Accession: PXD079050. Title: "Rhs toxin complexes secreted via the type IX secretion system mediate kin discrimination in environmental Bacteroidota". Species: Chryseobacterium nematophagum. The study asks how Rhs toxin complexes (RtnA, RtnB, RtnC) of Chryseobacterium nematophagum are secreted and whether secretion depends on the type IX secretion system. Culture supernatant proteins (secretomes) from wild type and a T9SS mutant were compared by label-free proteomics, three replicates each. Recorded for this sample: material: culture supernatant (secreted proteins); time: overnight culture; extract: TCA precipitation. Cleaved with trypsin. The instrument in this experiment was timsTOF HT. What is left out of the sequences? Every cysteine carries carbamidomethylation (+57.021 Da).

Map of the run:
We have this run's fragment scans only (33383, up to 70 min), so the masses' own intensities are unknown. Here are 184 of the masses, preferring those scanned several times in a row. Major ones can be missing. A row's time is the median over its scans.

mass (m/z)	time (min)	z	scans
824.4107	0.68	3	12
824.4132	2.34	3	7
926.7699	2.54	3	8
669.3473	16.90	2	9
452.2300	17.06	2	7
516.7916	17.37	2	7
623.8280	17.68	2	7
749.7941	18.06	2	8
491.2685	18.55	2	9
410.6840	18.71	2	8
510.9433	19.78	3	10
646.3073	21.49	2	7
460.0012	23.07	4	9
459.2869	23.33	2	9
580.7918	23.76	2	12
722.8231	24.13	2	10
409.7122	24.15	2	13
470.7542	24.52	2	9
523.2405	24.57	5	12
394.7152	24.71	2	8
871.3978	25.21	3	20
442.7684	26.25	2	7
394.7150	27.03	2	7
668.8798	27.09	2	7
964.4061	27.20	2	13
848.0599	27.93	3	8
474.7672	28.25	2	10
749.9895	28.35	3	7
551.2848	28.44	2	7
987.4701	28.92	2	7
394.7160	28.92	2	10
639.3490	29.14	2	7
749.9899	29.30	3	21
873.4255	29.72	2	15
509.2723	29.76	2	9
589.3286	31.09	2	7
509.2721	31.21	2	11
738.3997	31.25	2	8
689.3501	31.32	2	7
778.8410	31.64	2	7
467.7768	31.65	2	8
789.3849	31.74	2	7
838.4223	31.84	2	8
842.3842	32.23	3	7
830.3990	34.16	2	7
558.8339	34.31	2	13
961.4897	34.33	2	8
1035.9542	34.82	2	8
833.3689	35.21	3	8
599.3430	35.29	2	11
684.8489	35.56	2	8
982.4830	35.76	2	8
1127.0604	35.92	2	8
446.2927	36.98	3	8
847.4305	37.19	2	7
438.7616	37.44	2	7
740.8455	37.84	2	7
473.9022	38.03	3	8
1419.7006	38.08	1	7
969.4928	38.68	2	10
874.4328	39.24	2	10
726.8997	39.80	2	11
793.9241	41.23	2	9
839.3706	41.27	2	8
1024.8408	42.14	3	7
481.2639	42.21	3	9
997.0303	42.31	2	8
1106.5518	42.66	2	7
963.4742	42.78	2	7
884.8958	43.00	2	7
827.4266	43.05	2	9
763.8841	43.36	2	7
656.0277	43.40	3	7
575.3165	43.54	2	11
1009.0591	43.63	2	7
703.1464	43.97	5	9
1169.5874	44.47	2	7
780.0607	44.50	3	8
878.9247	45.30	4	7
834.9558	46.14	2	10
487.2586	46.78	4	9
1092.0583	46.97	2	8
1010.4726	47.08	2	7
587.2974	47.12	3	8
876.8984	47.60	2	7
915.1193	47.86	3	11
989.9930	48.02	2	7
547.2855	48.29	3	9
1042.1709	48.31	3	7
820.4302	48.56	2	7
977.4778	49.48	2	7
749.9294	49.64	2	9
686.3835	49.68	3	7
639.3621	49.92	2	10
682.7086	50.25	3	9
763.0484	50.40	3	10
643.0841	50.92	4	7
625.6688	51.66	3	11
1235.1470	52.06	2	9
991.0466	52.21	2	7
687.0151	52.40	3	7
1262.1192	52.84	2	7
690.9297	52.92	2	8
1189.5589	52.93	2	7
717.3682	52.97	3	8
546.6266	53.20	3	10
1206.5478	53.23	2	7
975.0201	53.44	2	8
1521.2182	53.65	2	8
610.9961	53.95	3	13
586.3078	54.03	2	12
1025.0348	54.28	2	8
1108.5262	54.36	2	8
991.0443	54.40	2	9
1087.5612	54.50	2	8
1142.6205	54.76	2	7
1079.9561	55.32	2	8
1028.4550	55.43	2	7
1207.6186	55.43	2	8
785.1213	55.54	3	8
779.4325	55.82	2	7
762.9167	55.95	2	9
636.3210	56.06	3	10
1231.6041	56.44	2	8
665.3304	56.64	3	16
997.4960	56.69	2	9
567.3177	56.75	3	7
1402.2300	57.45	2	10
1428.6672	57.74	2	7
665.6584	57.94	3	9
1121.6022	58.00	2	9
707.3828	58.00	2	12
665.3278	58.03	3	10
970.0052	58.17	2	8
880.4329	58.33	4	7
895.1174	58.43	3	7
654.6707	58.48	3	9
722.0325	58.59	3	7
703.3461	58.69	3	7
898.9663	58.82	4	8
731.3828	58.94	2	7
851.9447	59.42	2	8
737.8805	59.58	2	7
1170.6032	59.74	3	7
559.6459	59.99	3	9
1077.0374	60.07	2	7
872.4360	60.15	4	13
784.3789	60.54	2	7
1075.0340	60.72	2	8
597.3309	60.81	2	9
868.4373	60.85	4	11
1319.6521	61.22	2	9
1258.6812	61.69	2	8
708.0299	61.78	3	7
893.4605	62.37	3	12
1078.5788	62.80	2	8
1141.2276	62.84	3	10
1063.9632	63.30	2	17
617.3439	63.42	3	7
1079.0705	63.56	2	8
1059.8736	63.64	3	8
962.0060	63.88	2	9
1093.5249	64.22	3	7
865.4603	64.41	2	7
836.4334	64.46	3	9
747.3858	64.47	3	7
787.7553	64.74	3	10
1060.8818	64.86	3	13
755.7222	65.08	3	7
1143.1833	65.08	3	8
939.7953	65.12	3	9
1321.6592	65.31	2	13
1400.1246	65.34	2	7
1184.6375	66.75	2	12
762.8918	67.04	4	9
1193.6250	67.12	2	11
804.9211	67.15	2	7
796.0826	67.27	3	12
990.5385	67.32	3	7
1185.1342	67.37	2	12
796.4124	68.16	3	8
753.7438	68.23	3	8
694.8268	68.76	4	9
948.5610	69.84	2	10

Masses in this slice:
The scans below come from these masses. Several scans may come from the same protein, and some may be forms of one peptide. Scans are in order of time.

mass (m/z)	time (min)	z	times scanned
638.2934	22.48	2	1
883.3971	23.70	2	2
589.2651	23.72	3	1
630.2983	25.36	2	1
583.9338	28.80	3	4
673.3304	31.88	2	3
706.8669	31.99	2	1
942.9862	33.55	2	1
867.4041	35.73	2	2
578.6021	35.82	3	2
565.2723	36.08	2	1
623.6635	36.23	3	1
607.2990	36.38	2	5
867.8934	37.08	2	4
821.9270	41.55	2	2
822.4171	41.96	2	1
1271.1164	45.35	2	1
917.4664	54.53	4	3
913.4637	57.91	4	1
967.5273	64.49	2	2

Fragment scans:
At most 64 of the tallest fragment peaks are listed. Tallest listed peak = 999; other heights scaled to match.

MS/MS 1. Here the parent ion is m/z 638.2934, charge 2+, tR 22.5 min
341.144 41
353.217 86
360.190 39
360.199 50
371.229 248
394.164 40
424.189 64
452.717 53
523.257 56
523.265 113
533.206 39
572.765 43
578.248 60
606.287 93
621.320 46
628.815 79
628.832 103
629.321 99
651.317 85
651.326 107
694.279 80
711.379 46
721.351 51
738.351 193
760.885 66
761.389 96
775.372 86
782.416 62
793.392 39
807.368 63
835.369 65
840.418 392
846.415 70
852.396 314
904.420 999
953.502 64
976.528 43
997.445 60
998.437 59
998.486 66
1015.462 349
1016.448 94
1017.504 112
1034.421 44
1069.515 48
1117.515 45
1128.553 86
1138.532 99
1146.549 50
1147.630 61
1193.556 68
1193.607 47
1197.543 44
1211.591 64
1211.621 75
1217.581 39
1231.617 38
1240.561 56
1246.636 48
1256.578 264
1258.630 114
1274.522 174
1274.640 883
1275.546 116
Match: M(+15.99)LYNSQYANR [99%]
Ions assigned:
360.20	y3
523.27	y4
651.32	y5
738.35	y6
852.40	y7
1015.46	y8
1128.55	y9
424.19	b3
835.37	y7-17
997.45	y8-18
998.44	y8-17
360.19	b3-64

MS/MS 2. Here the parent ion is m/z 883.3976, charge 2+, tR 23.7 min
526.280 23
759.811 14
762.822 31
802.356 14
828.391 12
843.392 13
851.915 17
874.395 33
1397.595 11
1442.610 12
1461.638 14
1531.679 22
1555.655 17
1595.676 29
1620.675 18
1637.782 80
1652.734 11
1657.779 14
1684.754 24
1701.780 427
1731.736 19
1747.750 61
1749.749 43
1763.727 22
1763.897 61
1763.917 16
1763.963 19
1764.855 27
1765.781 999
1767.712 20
Match: GLAHFM(+15.99)EHM(+15.99)NFNGTK [90%]
Ions assigned:
762.82	y12^2
1595.68	y13
526.28	b5
802.36	b7
759.81	b13^2
1531.68	y13-64
874.40	p-18^2
1765.78	p

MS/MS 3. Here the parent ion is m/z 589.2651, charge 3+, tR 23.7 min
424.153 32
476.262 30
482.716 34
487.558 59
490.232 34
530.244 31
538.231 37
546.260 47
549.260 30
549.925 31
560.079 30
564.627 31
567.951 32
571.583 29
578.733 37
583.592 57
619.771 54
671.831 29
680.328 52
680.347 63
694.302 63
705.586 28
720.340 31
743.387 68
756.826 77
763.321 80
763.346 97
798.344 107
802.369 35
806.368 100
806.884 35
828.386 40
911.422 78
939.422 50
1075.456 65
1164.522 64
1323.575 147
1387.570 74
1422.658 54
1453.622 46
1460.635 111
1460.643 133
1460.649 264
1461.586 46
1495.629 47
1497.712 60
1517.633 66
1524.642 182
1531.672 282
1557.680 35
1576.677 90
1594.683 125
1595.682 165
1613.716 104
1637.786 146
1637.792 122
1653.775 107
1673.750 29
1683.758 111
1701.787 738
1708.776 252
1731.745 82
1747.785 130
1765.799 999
Match: GLAHFM(+15.99)EHM(+15.99)NFNGTK [99%]
Ions assigned:
680.33	y6
482.72	y8^2
1387.57	y11
694.30	y11^2
1524.64	y12
1595.68	y13
798.34	y13^2
1708.78	y14
802.37	b7
939.42	b8
1461.59	b12
549.26	y5-17
1075.46	y9-18
538.23	y9-18^2
1460.64	y12-64
1531.67	y13-64
911.42	a8
583.59	p-17^3

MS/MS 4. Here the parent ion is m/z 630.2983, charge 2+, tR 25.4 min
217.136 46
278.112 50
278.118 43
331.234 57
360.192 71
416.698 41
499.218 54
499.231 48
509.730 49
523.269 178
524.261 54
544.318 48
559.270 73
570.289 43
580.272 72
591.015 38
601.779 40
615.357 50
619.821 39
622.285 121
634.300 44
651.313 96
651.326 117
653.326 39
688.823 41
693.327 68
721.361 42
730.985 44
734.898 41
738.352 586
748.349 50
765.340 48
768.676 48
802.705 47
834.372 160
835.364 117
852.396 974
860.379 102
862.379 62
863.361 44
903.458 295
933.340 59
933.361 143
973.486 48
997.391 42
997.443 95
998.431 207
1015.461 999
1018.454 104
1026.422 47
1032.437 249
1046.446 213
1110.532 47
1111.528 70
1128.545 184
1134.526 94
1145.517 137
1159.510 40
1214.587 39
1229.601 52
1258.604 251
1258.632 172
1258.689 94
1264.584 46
Compared with scan 1, the neutral mass is about 15.99 Da lighter. Shared peaks include that scan's y4, y5, y6, y7, y8 and y9.
Match: MLYNSQYANR [99%]
Ions assigned:
523.27	y4
651.33	y5
738.35	y6
852.40	y7
1015.46	y8
1128.55	y9
634.30	y5-17
835.36	y7-17
997.44	y8-18
998.43	y8-17
499.23	y8-18^2
1110.53	y9-18
1111.53	y9-17
217.14	a2
278.11	internal YN

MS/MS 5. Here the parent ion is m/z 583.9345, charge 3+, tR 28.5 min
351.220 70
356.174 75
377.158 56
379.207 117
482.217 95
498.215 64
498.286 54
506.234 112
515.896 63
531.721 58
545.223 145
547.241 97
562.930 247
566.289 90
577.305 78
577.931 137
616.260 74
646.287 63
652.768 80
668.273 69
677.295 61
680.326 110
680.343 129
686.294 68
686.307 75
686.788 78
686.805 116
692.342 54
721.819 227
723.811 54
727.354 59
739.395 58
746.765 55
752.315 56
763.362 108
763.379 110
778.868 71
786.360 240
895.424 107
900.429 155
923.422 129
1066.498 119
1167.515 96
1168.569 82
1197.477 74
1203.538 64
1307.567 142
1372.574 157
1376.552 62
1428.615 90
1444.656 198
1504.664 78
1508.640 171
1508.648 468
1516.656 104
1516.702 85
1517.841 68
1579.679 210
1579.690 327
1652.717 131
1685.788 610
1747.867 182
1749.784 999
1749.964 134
Compared with scan 3, this peptide measures about 15.99 Da lighter. Shifted by that mass, divided by the ion's charge: that scan's b7 to 786.36, b8 to 923.42, y11^2 to 686.29, y12 to 1508.64, y13 to 1579.68.
Match: GLAHFMEHM(+15.99)NFNGTK [99%]
Ions assigned:
566.29	y5
547.24	y9^2
686.29	y11^2
1508.64	y12
1579.68	y13
379.21	b4
786.36	b7
923.42	b8
900.43	y8-64
677.30	y11-18^2
895.42	a8
577.93	p-18^3
1749.78	p

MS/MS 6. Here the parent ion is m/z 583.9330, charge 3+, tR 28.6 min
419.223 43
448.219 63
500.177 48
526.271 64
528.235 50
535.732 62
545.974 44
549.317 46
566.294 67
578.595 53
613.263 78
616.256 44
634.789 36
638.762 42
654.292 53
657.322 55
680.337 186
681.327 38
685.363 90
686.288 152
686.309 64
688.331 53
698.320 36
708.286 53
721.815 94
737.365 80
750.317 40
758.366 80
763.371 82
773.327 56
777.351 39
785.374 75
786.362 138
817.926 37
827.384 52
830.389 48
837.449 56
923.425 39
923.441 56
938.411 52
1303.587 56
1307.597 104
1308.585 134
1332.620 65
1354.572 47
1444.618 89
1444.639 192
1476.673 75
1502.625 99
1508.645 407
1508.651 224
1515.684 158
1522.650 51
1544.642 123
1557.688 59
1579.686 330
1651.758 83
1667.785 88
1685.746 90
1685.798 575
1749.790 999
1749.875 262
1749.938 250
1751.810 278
The same precursor as scan 5 and at about the same time. Recurring here: that scan's b7, b8, y5, y11^2, y12 and y13.
Match: GLAHFMEHM(+15.99)NFNGTK [99%]
Ions assigned:
419.22	y4
566.29	y5
680.34	y6
827.38	y7
686.29	y11^2
1508.65	y12
1579.69	y13
526.27	b5
657.32	b6
786.36	b7
923.43	b8
535.73	b9^2
1502.63	b13
763.37	y7-64
1354.57	y11-17
654.29	y11-64^2
1444.64	y12-64
1515.68	y13-64
758.37	a7
1749.79	p

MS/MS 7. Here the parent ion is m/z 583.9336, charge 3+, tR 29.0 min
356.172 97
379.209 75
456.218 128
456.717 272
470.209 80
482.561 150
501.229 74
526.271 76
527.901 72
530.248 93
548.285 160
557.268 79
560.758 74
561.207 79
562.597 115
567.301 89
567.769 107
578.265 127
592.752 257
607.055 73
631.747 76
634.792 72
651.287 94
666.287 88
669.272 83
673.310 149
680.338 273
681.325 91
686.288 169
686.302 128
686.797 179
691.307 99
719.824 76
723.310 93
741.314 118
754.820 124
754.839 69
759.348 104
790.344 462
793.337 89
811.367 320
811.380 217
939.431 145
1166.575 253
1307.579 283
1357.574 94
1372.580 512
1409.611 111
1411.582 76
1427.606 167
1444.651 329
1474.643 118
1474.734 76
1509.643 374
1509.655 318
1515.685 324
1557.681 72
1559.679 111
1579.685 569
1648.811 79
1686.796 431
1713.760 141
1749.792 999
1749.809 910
Same precursor as scan 6 and at about the same time. A modification may sit on another residue here, which would move the fragments between the two sites. Shared peaks include that scan's b5, y6, y11^2 and y13.
Match: GLAHFM(+15.99)EHMNFNGTK [99%]
Ions assigned:
680.34	y6
811.38	y7
686.29	y11^2
754.82	y12^2
1579.69	y13
790.34	y13^2
379.21	b4
526.27	b5
673.31	b6
939.43	b8
470.21	b8^2
592.75	b10^2
666.29	b11^2
723.31	b12^2
548.29	y5-18
1307.58	y11-64
1444.65	y12-64
1515.69	y13-64
1427.61	b12-18
793.34	b14-18^2
562.60	p-64^3
578.27	p-17^3
1749.79	p
356.17	internal AHF

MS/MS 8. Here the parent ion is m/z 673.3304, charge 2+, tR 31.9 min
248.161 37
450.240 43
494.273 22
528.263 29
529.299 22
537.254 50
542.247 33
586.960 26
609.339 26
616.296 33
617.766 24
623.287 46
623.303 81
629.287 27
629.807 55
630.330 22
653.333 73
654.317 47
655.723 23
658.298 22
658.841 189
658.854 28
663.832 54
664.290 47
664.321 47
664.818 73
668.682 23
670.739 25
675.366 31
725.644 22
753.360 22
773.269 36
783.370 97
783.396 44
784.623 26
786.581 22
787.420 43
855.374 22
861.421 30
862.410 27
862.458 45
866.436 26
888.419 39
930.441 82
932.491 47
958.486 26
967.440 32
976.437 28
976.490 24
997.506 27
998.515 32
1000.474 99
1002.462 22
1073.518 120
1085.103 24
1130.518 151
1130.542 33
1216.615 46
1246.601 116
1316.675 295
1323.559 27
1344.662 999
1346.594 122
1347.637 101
Match: SKEAFQ(+0.98)GFAMTK [99%]
Ions assigned:
248.16	y2
450.24	y4
654.32	y6
783.37	y7
930.44	y8
1130.52	y10
629.81	y11^2
967.44	b9
664.32	p-18^2
664.82	p-17^2

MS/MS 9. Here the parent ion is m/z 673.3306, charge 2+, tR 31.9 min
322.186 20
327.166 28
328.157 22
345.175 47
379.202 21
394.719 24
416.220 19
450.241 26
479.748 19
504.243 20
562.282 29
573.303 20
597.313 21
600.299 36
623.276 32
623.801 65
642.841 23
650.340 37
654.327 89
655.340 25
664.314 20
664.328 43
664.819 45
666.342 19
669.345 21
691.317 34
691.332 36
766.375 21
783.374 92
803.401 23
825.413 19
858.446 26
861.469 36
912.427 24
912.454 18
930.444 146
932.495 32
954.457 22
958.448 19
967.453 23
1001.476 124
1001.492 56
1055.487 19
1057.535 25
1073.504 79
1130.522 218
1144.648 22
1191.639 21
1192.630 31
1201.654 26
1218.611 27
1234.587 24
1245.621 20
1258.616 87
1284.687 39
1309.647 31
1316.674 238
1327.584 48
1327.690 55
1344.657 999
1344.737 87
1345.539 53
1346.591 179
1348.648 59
Same precursor as scan 8 and at about the same time. Shared peaks include scan 8's b9, y4, y6, y7, y8 and y10.
Match: SKEAFQ(+0.98)GFAMTK [99%]
Ions assigned:
379.20	y3
450.24	y4
597.31	y5
654.33	y6
783.37	y7
930.44	y8
1001.48	y9
1130.52	y10
1258.62	y11
345.18	b3
416.22	b4
967.45	b9
912.43	y8-18
327.17	b3-18
664.33	p-18^2
664.82	p-17^2

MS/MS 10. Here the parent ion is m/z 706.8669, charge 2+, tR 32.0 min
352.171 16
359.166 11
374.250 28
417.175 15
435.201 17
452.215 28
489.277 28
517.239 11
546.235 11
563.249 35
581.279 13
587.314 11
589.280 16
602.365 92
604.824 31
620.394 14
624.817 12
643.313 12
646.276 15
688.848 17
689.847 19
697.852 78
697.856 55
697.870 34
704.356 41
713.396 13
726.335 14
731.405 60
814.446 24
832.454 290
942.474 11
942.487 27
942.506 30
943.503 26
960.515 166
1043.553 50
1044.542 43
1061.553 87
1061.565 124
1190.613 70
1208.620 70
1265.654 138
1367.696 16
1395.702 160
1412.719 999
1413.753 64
Match: FGFTQTELDRAK [99%]
Ions assigned:
374.25	y3
489.28	y4
602.37	y5
731.41	y6
832.45	y7
960.52	y8
1061.55	y9
1208.62	y10
604.82	y10^2
1265.65	y11
352.17	b3
581.28	b5
713.40	y6-18
814.45	y7-18
942.51	y8-18
943.50	y8-17
1043.55	y9-18
1044.54	y9-17
1190.61	y10-18
624.82	y11-17^2
435.20	b4-18
589.28	b10-18^2
697.86	p-18^2
1412.72	p

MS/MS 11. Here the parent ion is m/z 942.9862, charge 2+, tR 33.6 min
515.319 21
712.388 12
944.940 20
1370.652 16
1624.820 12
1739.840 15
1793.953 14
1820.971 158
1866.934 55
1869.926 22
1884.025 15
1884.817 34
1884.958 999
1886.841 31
Match: M(+15.99)LYNSQYANRLPIGTK [60%]
Ions assigned:
515.32	y5
1624.82	y14
1370.65	b11
1884.96	p

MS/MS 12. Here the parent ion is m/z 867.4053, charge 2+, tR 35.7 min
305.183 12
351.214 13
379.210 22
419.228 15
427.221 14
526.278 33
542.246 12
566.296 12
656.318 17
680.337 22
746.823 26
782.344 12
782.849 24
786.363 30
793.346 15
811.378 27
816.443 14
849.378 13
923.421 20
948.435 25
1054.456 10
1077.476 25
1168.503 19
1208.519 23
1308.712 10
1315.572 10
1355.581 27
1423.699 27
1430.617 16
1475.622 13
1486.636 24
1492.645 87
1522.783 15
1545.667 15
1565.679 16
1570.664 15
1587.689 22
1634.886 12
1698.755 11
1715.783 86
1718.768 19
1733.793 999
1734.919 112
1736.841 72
Against scan 6, this peptide measures about 15.98 Da lighter. Recurring here: scan 6's b5, b7, b8, y4, y5 and y6. Moved by the same mass: scan 6's b13 to 1486.64, y12 to 1492.65.
Match: GLAHFMEHMNFNGTK [99%]
Ions assigned:
305.18	y3
419.23	y4
566.30	y5
680.34	y6
811.38	y7
948.44	y8
1077.48	y9
1208.52	y10
1355.58	y11
1492.65	y12
746.82	y12^2
782.34	y13^2
379.21	b4
526.28	b5
786.36	b7
923.42	b8
1054.46	b9
1168.50	b10
1315.57	b11
1486.64	b13
1587.69	b14
1475.62	y12-17
1545.67	y13-18
1570.66	b14-17
351.21	a4
1733.79	p

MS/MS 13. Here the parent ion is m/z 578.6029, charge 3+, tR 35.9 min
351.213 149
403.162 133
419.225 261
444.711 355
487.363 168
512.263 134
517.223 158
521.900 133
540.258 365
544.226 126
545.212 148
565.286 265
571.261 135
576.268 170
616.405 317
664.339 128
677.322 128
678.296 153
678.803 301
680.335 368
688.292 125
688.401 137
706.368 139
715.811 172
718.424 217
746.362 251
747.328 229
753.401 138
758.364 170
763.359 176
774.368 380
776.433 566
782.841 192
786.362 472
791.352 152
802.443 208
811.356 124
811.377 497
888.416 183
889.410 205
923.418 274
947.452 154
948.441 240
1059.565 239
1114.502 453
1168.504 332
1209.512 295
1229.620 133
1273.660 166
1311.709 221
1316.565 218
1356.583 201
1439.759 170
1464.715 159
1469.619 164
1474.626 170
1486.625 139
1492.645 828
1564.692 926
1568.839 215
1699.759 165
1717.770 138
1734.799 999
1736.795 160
Same neutral mass as scan 12, at another charge and at about the same time. Shared peaks include that scan's b8, b10, b13, y4, y6, y7, y8 and y12.
Match: GLAHFMEHMNFNGTK [99%]
Ions assigned:
419.23	y4
680.34	y6
811.38	y7
948.44	y8
678.30	y11^2
1492.65	y12
521.90	y13^3
786.36	b7
923.42	b8
1168.50	b10
1486.63	b13
1474.63	y12-18
1469.62	b13-17
758.36	a7

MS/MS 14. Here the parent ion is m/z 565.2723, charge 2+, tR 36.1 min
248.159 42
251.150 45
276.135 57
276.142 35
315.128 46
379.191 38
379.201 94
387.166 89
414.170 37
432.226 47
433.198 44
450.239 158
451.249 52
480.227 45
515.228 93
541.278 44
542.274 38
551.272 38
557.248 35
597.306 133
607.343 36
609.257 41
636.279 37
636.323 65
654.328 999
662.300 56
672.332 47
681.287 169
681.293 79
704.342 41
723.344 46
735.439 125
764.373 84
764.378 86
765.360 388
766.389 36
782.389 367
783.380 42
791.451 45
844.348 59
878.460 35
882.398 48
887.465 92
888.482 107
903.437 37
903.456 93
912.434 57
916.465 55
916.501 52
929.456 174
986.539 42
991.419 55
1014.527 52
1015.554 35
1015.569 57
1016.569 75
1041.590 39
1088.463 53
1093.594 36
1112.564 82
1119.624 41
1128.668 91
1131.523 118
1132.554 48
Relative to scan 8, this peptide measures about 216.12 Da lighter. Shared peaks include that scan's y2, y4 and y6.
Match: EAFQGFAMTK [99%]
Ions assigned:
248.16	y2
379.20	y3
450.24	y4
597.31	y5
654.33	y6
782.39	y7
929.46	y8
432.23	y4-18
636.32	y6-18
764.38	y7-18
765.36	y7-17
912.43	y8-17
515.23	b5-18
662.30	b6-18
276.14	internal FQ
480.23	internal FQGF

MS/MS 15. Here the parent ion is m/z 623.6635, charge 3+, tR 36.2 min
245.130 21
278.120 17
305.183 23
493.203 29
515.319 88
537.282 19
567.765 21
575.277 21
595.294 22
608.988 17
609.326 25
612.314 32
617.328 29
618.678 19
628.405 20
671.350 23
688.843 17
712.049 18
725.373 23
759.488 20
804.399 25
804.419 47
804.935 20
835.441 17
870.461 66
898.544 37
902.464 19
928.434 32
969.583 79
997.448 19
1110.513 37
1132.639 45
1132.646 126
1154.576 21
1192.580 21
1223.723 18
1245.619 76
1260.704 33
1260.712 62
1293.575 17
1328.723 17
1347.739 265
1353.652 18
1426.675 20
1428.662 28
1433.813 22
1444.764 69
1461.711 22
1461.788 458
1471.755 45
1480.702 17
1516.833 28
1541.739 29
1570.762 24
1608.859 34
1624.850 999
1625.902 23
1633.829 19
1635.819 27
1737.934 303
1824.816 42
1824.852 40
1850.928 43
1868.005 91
Relative to scan 4, the neutral mass is about 609.39 Da heavier. Shifted by that mass: scan 4's y4 to 1132.65 (y10 here), y5 to 1260.70 (y11 here), y6 to 1347.74 (y12 here), y7 to 1461.79 (y13 here), y8 to 1624.85 (y14 here).
Match: MLYNSQYANRLPIGTK [99%]
Ions assigned:
305.18	y3
515.32	y5
628.41	y6
898.54	y8
969.58	y9
1132.65	y10
1260.70	y11
1347.74	y12
1461.79	y13
1624.85	y14
1737.93	y15
245.13	b2
1444.76	y13-17
804.42	y14-17^2
493.20	internal YNSQ

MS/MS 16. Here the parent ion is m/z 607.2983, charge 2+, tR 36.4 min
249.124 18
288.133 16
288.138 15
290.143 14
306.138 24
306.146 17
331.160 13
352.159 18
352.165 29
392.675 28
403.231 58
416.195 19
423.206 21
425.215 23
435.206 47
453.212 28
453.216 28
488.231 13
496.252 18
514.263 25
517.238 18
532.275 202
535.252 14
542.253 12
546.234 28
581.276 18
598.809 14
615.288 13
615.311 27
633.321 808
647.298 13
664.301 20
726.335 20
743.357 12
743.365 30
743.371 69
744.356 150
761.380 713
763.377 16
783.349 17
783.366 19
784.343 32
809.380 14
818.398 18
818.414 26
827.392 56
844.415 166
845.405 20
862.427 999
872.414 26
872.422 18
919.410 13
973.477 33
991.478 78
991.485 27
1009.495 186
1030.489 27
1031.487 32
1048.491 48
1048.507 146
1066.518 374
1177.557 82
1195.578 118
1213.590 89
Relative to scan 10, this peptide measures about 199.14 Da lighter. The peaks in common include that scan's b3 and b5. Shifted by that mass: that scan's y4 to 290.14 (y2 here), y5 to 403.23 (y3 here), y6 to 532.28 (y4 here), y7 to 633.32 (y5 here), y8 to 761.38 (y6 here).
Match: FGFTQTELDR [99%]
Ions assigned:
290.14	y2
403.23	y3
532.28	y4
633.32	y5
761.38	y6
862.43	y7
1009.50	y8
1066.52	y9
352.17	b3
453.21	b4
581.28	b5
514.26	y4-18
615.31	y5-18
743.37	y6-18
744.36	y6-17
844.42	y7-18
845.41	y7-17
423.21	y7-17^2
991.49	y8-18
1048.51	y9-18
435.21	b4-18
1213.59	p
249.12	internal FT
288.13	internal GFT-18
306.15	internal GFT
331.16	internal TQT

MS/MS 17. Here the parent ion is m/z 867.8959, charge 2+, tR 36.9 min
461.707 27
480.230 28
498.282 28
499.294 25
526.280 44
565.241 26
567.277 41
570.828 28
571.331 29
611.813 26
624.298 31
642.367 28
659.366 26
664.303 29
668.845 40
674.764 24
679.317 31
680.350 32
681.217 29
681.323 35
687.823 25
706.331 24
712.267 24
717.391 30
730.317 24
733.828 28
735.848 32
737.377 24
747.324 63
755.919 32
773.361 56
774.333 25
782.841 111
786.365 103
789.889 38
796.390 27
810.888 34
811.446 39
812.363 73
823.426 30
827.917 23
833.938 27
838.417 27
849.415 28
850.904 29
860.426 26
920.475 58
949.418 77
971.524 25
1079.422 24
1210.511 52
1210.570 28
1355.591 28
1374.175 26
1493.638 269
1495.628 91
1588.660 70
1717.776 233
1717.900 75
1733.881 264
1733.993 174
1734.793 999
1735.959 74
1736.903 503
Compared with scan 12, this peptide measures about 0.98 Da heavier. The peaks in common include scan 12's b5 and b7. Moved by the same mass: scan 12's b14 to 1588.66, y5 to 567.28, y6 to 681.32, y7 to 812.36, y8 to 949.42.
Match: GLAHFMEHMNFN(+0.98)GTK [60%]
Ions assigned:
567.28	y5
681.32	y6
812.36	y7
949.42	y8
1493.64	y12
747.32	y12^2
782.84	y13^2
526.28	b5
786.37	b7
1588.66	b14
664.30	y6-17
774.33	y13-17^2
498.28	a5

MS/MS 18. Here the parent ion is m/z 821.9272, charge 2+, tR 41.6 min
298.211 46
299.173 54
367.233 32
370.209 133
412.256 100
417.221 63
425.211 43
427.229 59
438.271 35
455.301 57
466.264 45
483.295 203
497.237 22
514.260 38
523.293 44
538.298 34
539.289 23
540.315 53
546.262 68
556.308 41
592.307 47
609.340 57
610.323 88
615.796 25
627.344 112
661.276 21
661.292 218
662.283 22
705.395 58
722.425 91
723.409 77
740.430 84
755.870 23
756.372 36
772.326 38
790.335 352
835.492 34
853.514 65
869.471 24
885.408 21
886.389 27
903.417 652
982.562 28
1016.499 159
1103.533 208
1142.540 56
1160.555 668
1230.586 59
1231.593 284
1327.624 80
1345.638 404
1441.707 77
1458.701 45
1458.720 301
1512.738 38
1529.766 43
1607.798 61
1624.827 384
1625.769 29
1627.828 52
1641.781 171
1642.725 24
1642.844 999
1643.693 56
Match: LAINAGSILEDENQR [99%]
Ions assigned:
417.22	y3
546.26	y4
661.29	y5
790.34	y6
903.42	y7
1016.50	y8
1103.53	y9
1160.56	y10
1231.59	y11
1345.64	y12
1458.72	y13
1529.77	y14
298.21	b3
412.26	b4
483.30	b5
540.32	b6
627.34	b7
740.43	b8
853.51	b9
982.56	b10
772.33	y6-18
885.41	y7-18
886.39	y7-17
1142.54	y10-18
1327.62	y12-18
1441.71	y13-17
1512.74	y14-17
756.37	y14-18^2
466.26	b5-17
523.29	b6-17
609.34	b7-18
610.32	b7-17
722.43	b8-18
723.41	b8-17
455.30	a5
1642.84	p
299.17	internal AIN
370.21	internal AINA

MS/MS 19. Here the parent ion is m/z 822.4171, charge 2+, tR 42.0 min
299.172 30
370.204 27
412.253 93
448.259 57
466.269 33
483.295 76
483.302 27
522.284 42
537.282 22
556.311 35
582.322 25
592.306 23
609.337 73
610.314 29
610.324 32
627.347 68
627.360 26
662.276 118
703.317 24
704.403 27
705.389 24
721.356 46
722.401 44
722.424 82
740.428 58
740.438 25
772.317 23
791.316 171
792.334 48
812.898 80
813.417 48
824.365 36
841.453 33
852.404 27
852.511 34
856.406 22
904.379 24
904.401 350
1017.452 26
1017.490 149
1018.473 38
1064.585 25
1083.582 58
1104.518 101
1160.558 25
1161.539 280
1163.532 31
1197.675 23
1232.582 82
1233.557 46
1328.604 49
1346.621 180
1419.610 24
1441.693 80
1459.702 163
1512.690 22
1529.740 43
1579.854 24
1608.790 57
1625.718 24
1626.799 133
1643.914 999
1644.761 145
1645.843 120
Against scan 18, the neutral mass is about 0.98 Da heavier. Recurring here: scan 18's b4, b5, b7 and b8. Shifted by that mass: scan 18's y5 to 662.28, y6 to 791.32, y7 to 904.40, y8 to 1017.49, y9 to 1104.52.
Match: LAINAGSILEDENQ(+0.98)R [70%]; or LAINAGSILEDEN(+0.98)QR [25%]
Ions assigned for the first candidate:
662.28	y5
791.32	y6
904.40	y7
1017.49	y8
1104.52	y9
1161.54	y10
1232.58	y11
1346.62	y12
1459.70	y13
412.25	b4
483.30	b5
627.35	b7
740.43	b8
1328.60	y12-18
1441.69	y13-18
721.36	y13-18^2
466.27	b5-17
609.34	b7-18
610.32	b7-17
722.42	b8-18
813.42	p-18^2
299.17	internal AIN

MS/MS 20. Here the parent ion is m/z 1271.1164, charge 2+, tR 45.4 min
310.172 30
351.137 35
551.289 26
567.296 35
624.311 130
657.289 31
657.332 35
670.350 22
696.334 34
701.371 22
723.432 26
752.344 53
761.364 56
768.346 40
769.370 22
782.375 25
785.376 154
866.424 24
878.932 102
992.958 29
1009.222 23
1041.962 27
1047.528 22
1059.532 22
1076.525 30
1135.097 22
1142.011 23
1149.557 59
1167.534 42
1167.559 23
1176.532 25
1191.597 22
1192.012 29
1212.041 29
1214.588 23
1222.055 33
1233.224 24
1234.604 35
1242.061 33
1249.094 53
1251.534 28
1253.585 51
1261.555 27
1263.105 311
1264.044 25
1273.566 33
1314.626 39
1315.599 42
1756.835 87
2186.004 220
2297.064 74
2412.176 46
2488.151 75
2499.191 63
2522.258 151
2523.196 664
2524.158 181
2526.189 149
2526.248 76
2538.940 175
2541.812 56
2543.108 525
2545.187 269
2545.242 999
Match: ELINSNNPPFTFGSVYHGGTYAR [90%]
Ions assigned:
567.30	y5
624.31	y6
761.36	y7
1167.56	y11
1314.63	y12
1756.84	y16
878.93	y16^2
992.96	y18^2
2186.00	y20
2412.18	y22
785.38	b7
1149.56	y11-18
768.35	b7-17

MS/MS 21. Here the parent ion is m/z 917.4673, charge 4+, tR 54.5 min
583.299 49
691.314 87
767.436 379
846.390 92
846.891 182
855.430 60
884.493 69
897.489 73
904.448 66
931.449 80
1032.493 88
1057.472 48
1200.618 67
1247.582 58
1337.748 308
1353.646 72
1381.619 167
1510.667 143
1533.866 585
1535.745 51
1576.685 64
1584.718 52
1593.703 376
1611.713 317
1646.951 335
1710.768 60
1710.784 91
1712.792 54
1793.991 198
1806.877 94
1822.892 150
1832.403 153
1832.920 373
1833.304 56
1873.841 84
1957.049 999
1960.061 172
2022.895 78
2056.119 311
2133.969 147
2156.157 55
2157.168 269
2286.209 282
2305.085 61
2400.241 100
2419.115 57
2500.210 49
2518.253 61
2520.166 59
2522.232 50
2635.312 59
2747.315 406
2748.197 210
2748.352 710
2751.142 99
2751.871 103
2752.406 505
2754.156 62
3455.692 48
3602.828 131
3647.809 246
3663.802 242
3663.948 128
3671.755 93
Match: FGQHLNAYTSFDETVYM(+15.99)LPVPLDKPGNLDAGLK [90%]
Ions assigned:
884.49	y9
1337.75	y13
1533.87	y15
767.44	y15^2
1646.95	y16
1793.99	y17
897.49	y17^2
1957.05	y18
2056.12	y19
2157.17	y20
2286.21	y21
583.30	b5
931.45	b8
1032.49	b9
1381.62	b12
691.31	b12^2
1510.67	b13
1611.71	b14
1710.77	b15
1873.84	b16
2133.97	b18
1593.70	b14-18
846.89	b15-18^2
2522.23	b22-18

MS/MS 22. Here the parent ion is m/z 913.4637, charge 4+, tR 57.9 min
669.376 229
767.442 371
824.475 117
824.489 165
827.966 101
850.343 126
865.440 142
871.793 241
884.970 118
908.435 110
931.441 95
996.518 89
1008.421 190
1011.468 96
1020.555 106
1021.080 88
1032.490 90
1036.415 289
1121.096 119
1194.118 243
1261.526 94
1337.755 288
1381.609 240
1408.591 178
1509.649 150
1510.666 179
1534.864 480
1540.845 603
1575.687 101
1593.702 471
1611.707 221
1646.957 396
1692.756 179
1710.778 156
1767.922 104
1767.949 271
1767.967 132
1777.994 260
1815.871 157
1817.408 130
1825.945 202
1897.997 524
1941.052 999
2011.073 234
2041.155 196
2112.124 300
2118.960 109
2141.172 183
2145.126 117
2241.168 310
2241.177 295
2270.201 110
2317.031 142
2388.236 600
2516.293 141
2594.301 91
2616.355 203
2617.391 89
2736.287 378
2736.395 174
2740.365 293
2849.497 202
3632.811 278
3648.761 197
Compared with scan 21, this peptide measures about 16.01 Da lighter. The peaks in common include that scan's b9, b12, b13, b14, b15, y13, y15^2 and y16. Moved by the same mass: scan 21's y17 to 1777.99, y18 to 1941.05, y20 to 2141.17, y21 to 2270.20.
Match: FGQHLNAYTSFDETVYMLPVPLDKPGNLDAGLK [90%]
Ions assigned:
1337.76	y13
669.38	y13^2
767.44	y15^2
1646.96	y16
1777.99	y17
1941.05	y18
1020.56	y19^2
2141.17	y20
2270.20	y21
931.44	b8
1032.49	b9
1381.61	b12
1510.67	b13
1611.71	b14
1710.78	b15
1593.70	b14-18
1692.76	b15-18

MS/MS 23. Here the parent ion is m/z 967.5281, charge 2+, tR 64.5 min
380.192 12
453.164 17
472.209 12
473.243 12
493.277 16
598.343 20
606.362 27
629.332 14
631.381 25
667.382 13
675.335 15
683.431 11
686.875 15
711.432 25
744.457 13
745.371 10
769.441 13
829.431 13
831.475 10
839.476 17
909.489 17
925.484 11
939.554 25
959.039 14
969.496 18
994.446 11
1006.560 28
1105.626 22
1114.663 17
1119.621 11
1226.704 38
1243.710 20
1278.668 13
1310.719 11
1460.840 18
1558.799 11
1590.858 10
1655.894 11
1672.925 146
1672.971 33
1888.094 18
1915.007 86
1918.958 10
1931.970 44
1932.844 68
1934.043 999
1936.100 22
Match: NFPDNKLVDFLQSIGVK [90%]
Ions assigned:
631.38	y6
744.46	y7
1006.56	y9
1105.63	y10
1460.84	y13
1672.93	y15
829.43	b7
1655.89	y15-17
1934.04	p

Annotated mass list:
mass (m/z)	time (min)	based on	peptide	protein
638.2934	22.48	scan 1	M(+15.99)LYNSQYANR	Insulinase family protein (A0A3M7L9I9)
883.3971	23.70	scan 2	GLAHFM(+15.99)EHM(+15.99)NFNGTK	Insulinase family protein (A0A3M7L9I9)
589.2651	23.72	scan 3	GLAHFM(+15.99)EHM(+15.99)NFNGTK	Insulinase family protein (A0A3M7L9I9)
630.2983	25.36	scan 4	MLYNSQYANR	Insulinase family protein (A0A3M7L9I9)
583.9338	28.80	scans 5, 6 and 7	GLAHFMEHM(+15.99)NFNGTK	Insulinase family protein (A0A3M7L9I9)
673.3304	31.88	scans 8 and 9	SKEAFQ(+0.98)GFAMTK	Insulinase family protein (A0A3M7L9I9)
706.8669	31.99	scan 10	FGFTQTELDRAK	Insulinase family protein (A0A3M7L9I9)
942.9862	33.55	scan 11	M(+15.99)LYNSQYANRLPIGTK (uncertain)	Insulinase family protein (A0A3M7L9I9), if the peptide is right
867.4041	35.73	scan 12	GLAHFMEHMNFNGTK	Insulinase family protein (A0A3M7L9I9)
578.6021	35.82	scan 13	GLAHFMEHMNFNGTK	Insulinase family protein (A0A3M7L9I9)
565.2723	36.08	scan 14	EAFQGFAMTK	Insulinase family protein (A0A3M7L9I9)
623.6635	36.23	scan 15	MLYNSQYANRLPIGTK	Insulinase family protein (A0A3M7L9I9)
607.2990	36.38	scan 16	FGFTQTELDR	Insulinase family protein (A0A3M7L9I9)
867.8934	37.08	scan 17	GLAHFMEHMNFN(+0.98)GTK (uncertain)	Insulinase family protein (A0A3M7L9I9), if the peptide is right
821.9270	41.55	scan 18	LAINAGSILEDENQR	Insulinase family protein (A0A3M7L9I9)
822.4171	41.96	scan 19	LAINAGSILEDENQ(+0.98)R (site uncertain)	Insulinase family protein (A0A3M7L9I9)
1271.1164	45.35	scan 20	ELINSNNPPFTFGSVYHGGTYAR	Insulinase family protein (A0A3M7L9I9)
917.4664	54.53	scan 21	FGQHLNAYTSFDETVYM(+15.99)LPVPLDKPGNLDAGLK	Insulinase family protein (A0A3M7L9I9)
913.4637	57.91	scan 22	FGQHLNAYTSFDETVYMLPVPLDKPGNLDAGLK	Insulinase family protein (A0A3M7L9I9)
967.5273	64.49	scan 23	NFPDNKLVDFLQSIGVK	Insulinase family protein (A0A3M7L9I9)

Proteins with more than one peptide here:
- Scans 1, 2, 3, 4, 5, 6, 7, 8, 9, 10, 12, 13, 14, 15, 16, 18, 19, 20, 21, 22 and 23: 11 peptides of Insulinase family protein (D1632_06190, A0A3M7L9I9). These scans cover residues 56-135, 180-195, 316-350 and 371-382 of its 952 residues. Scans 11 and 17 may belong here too.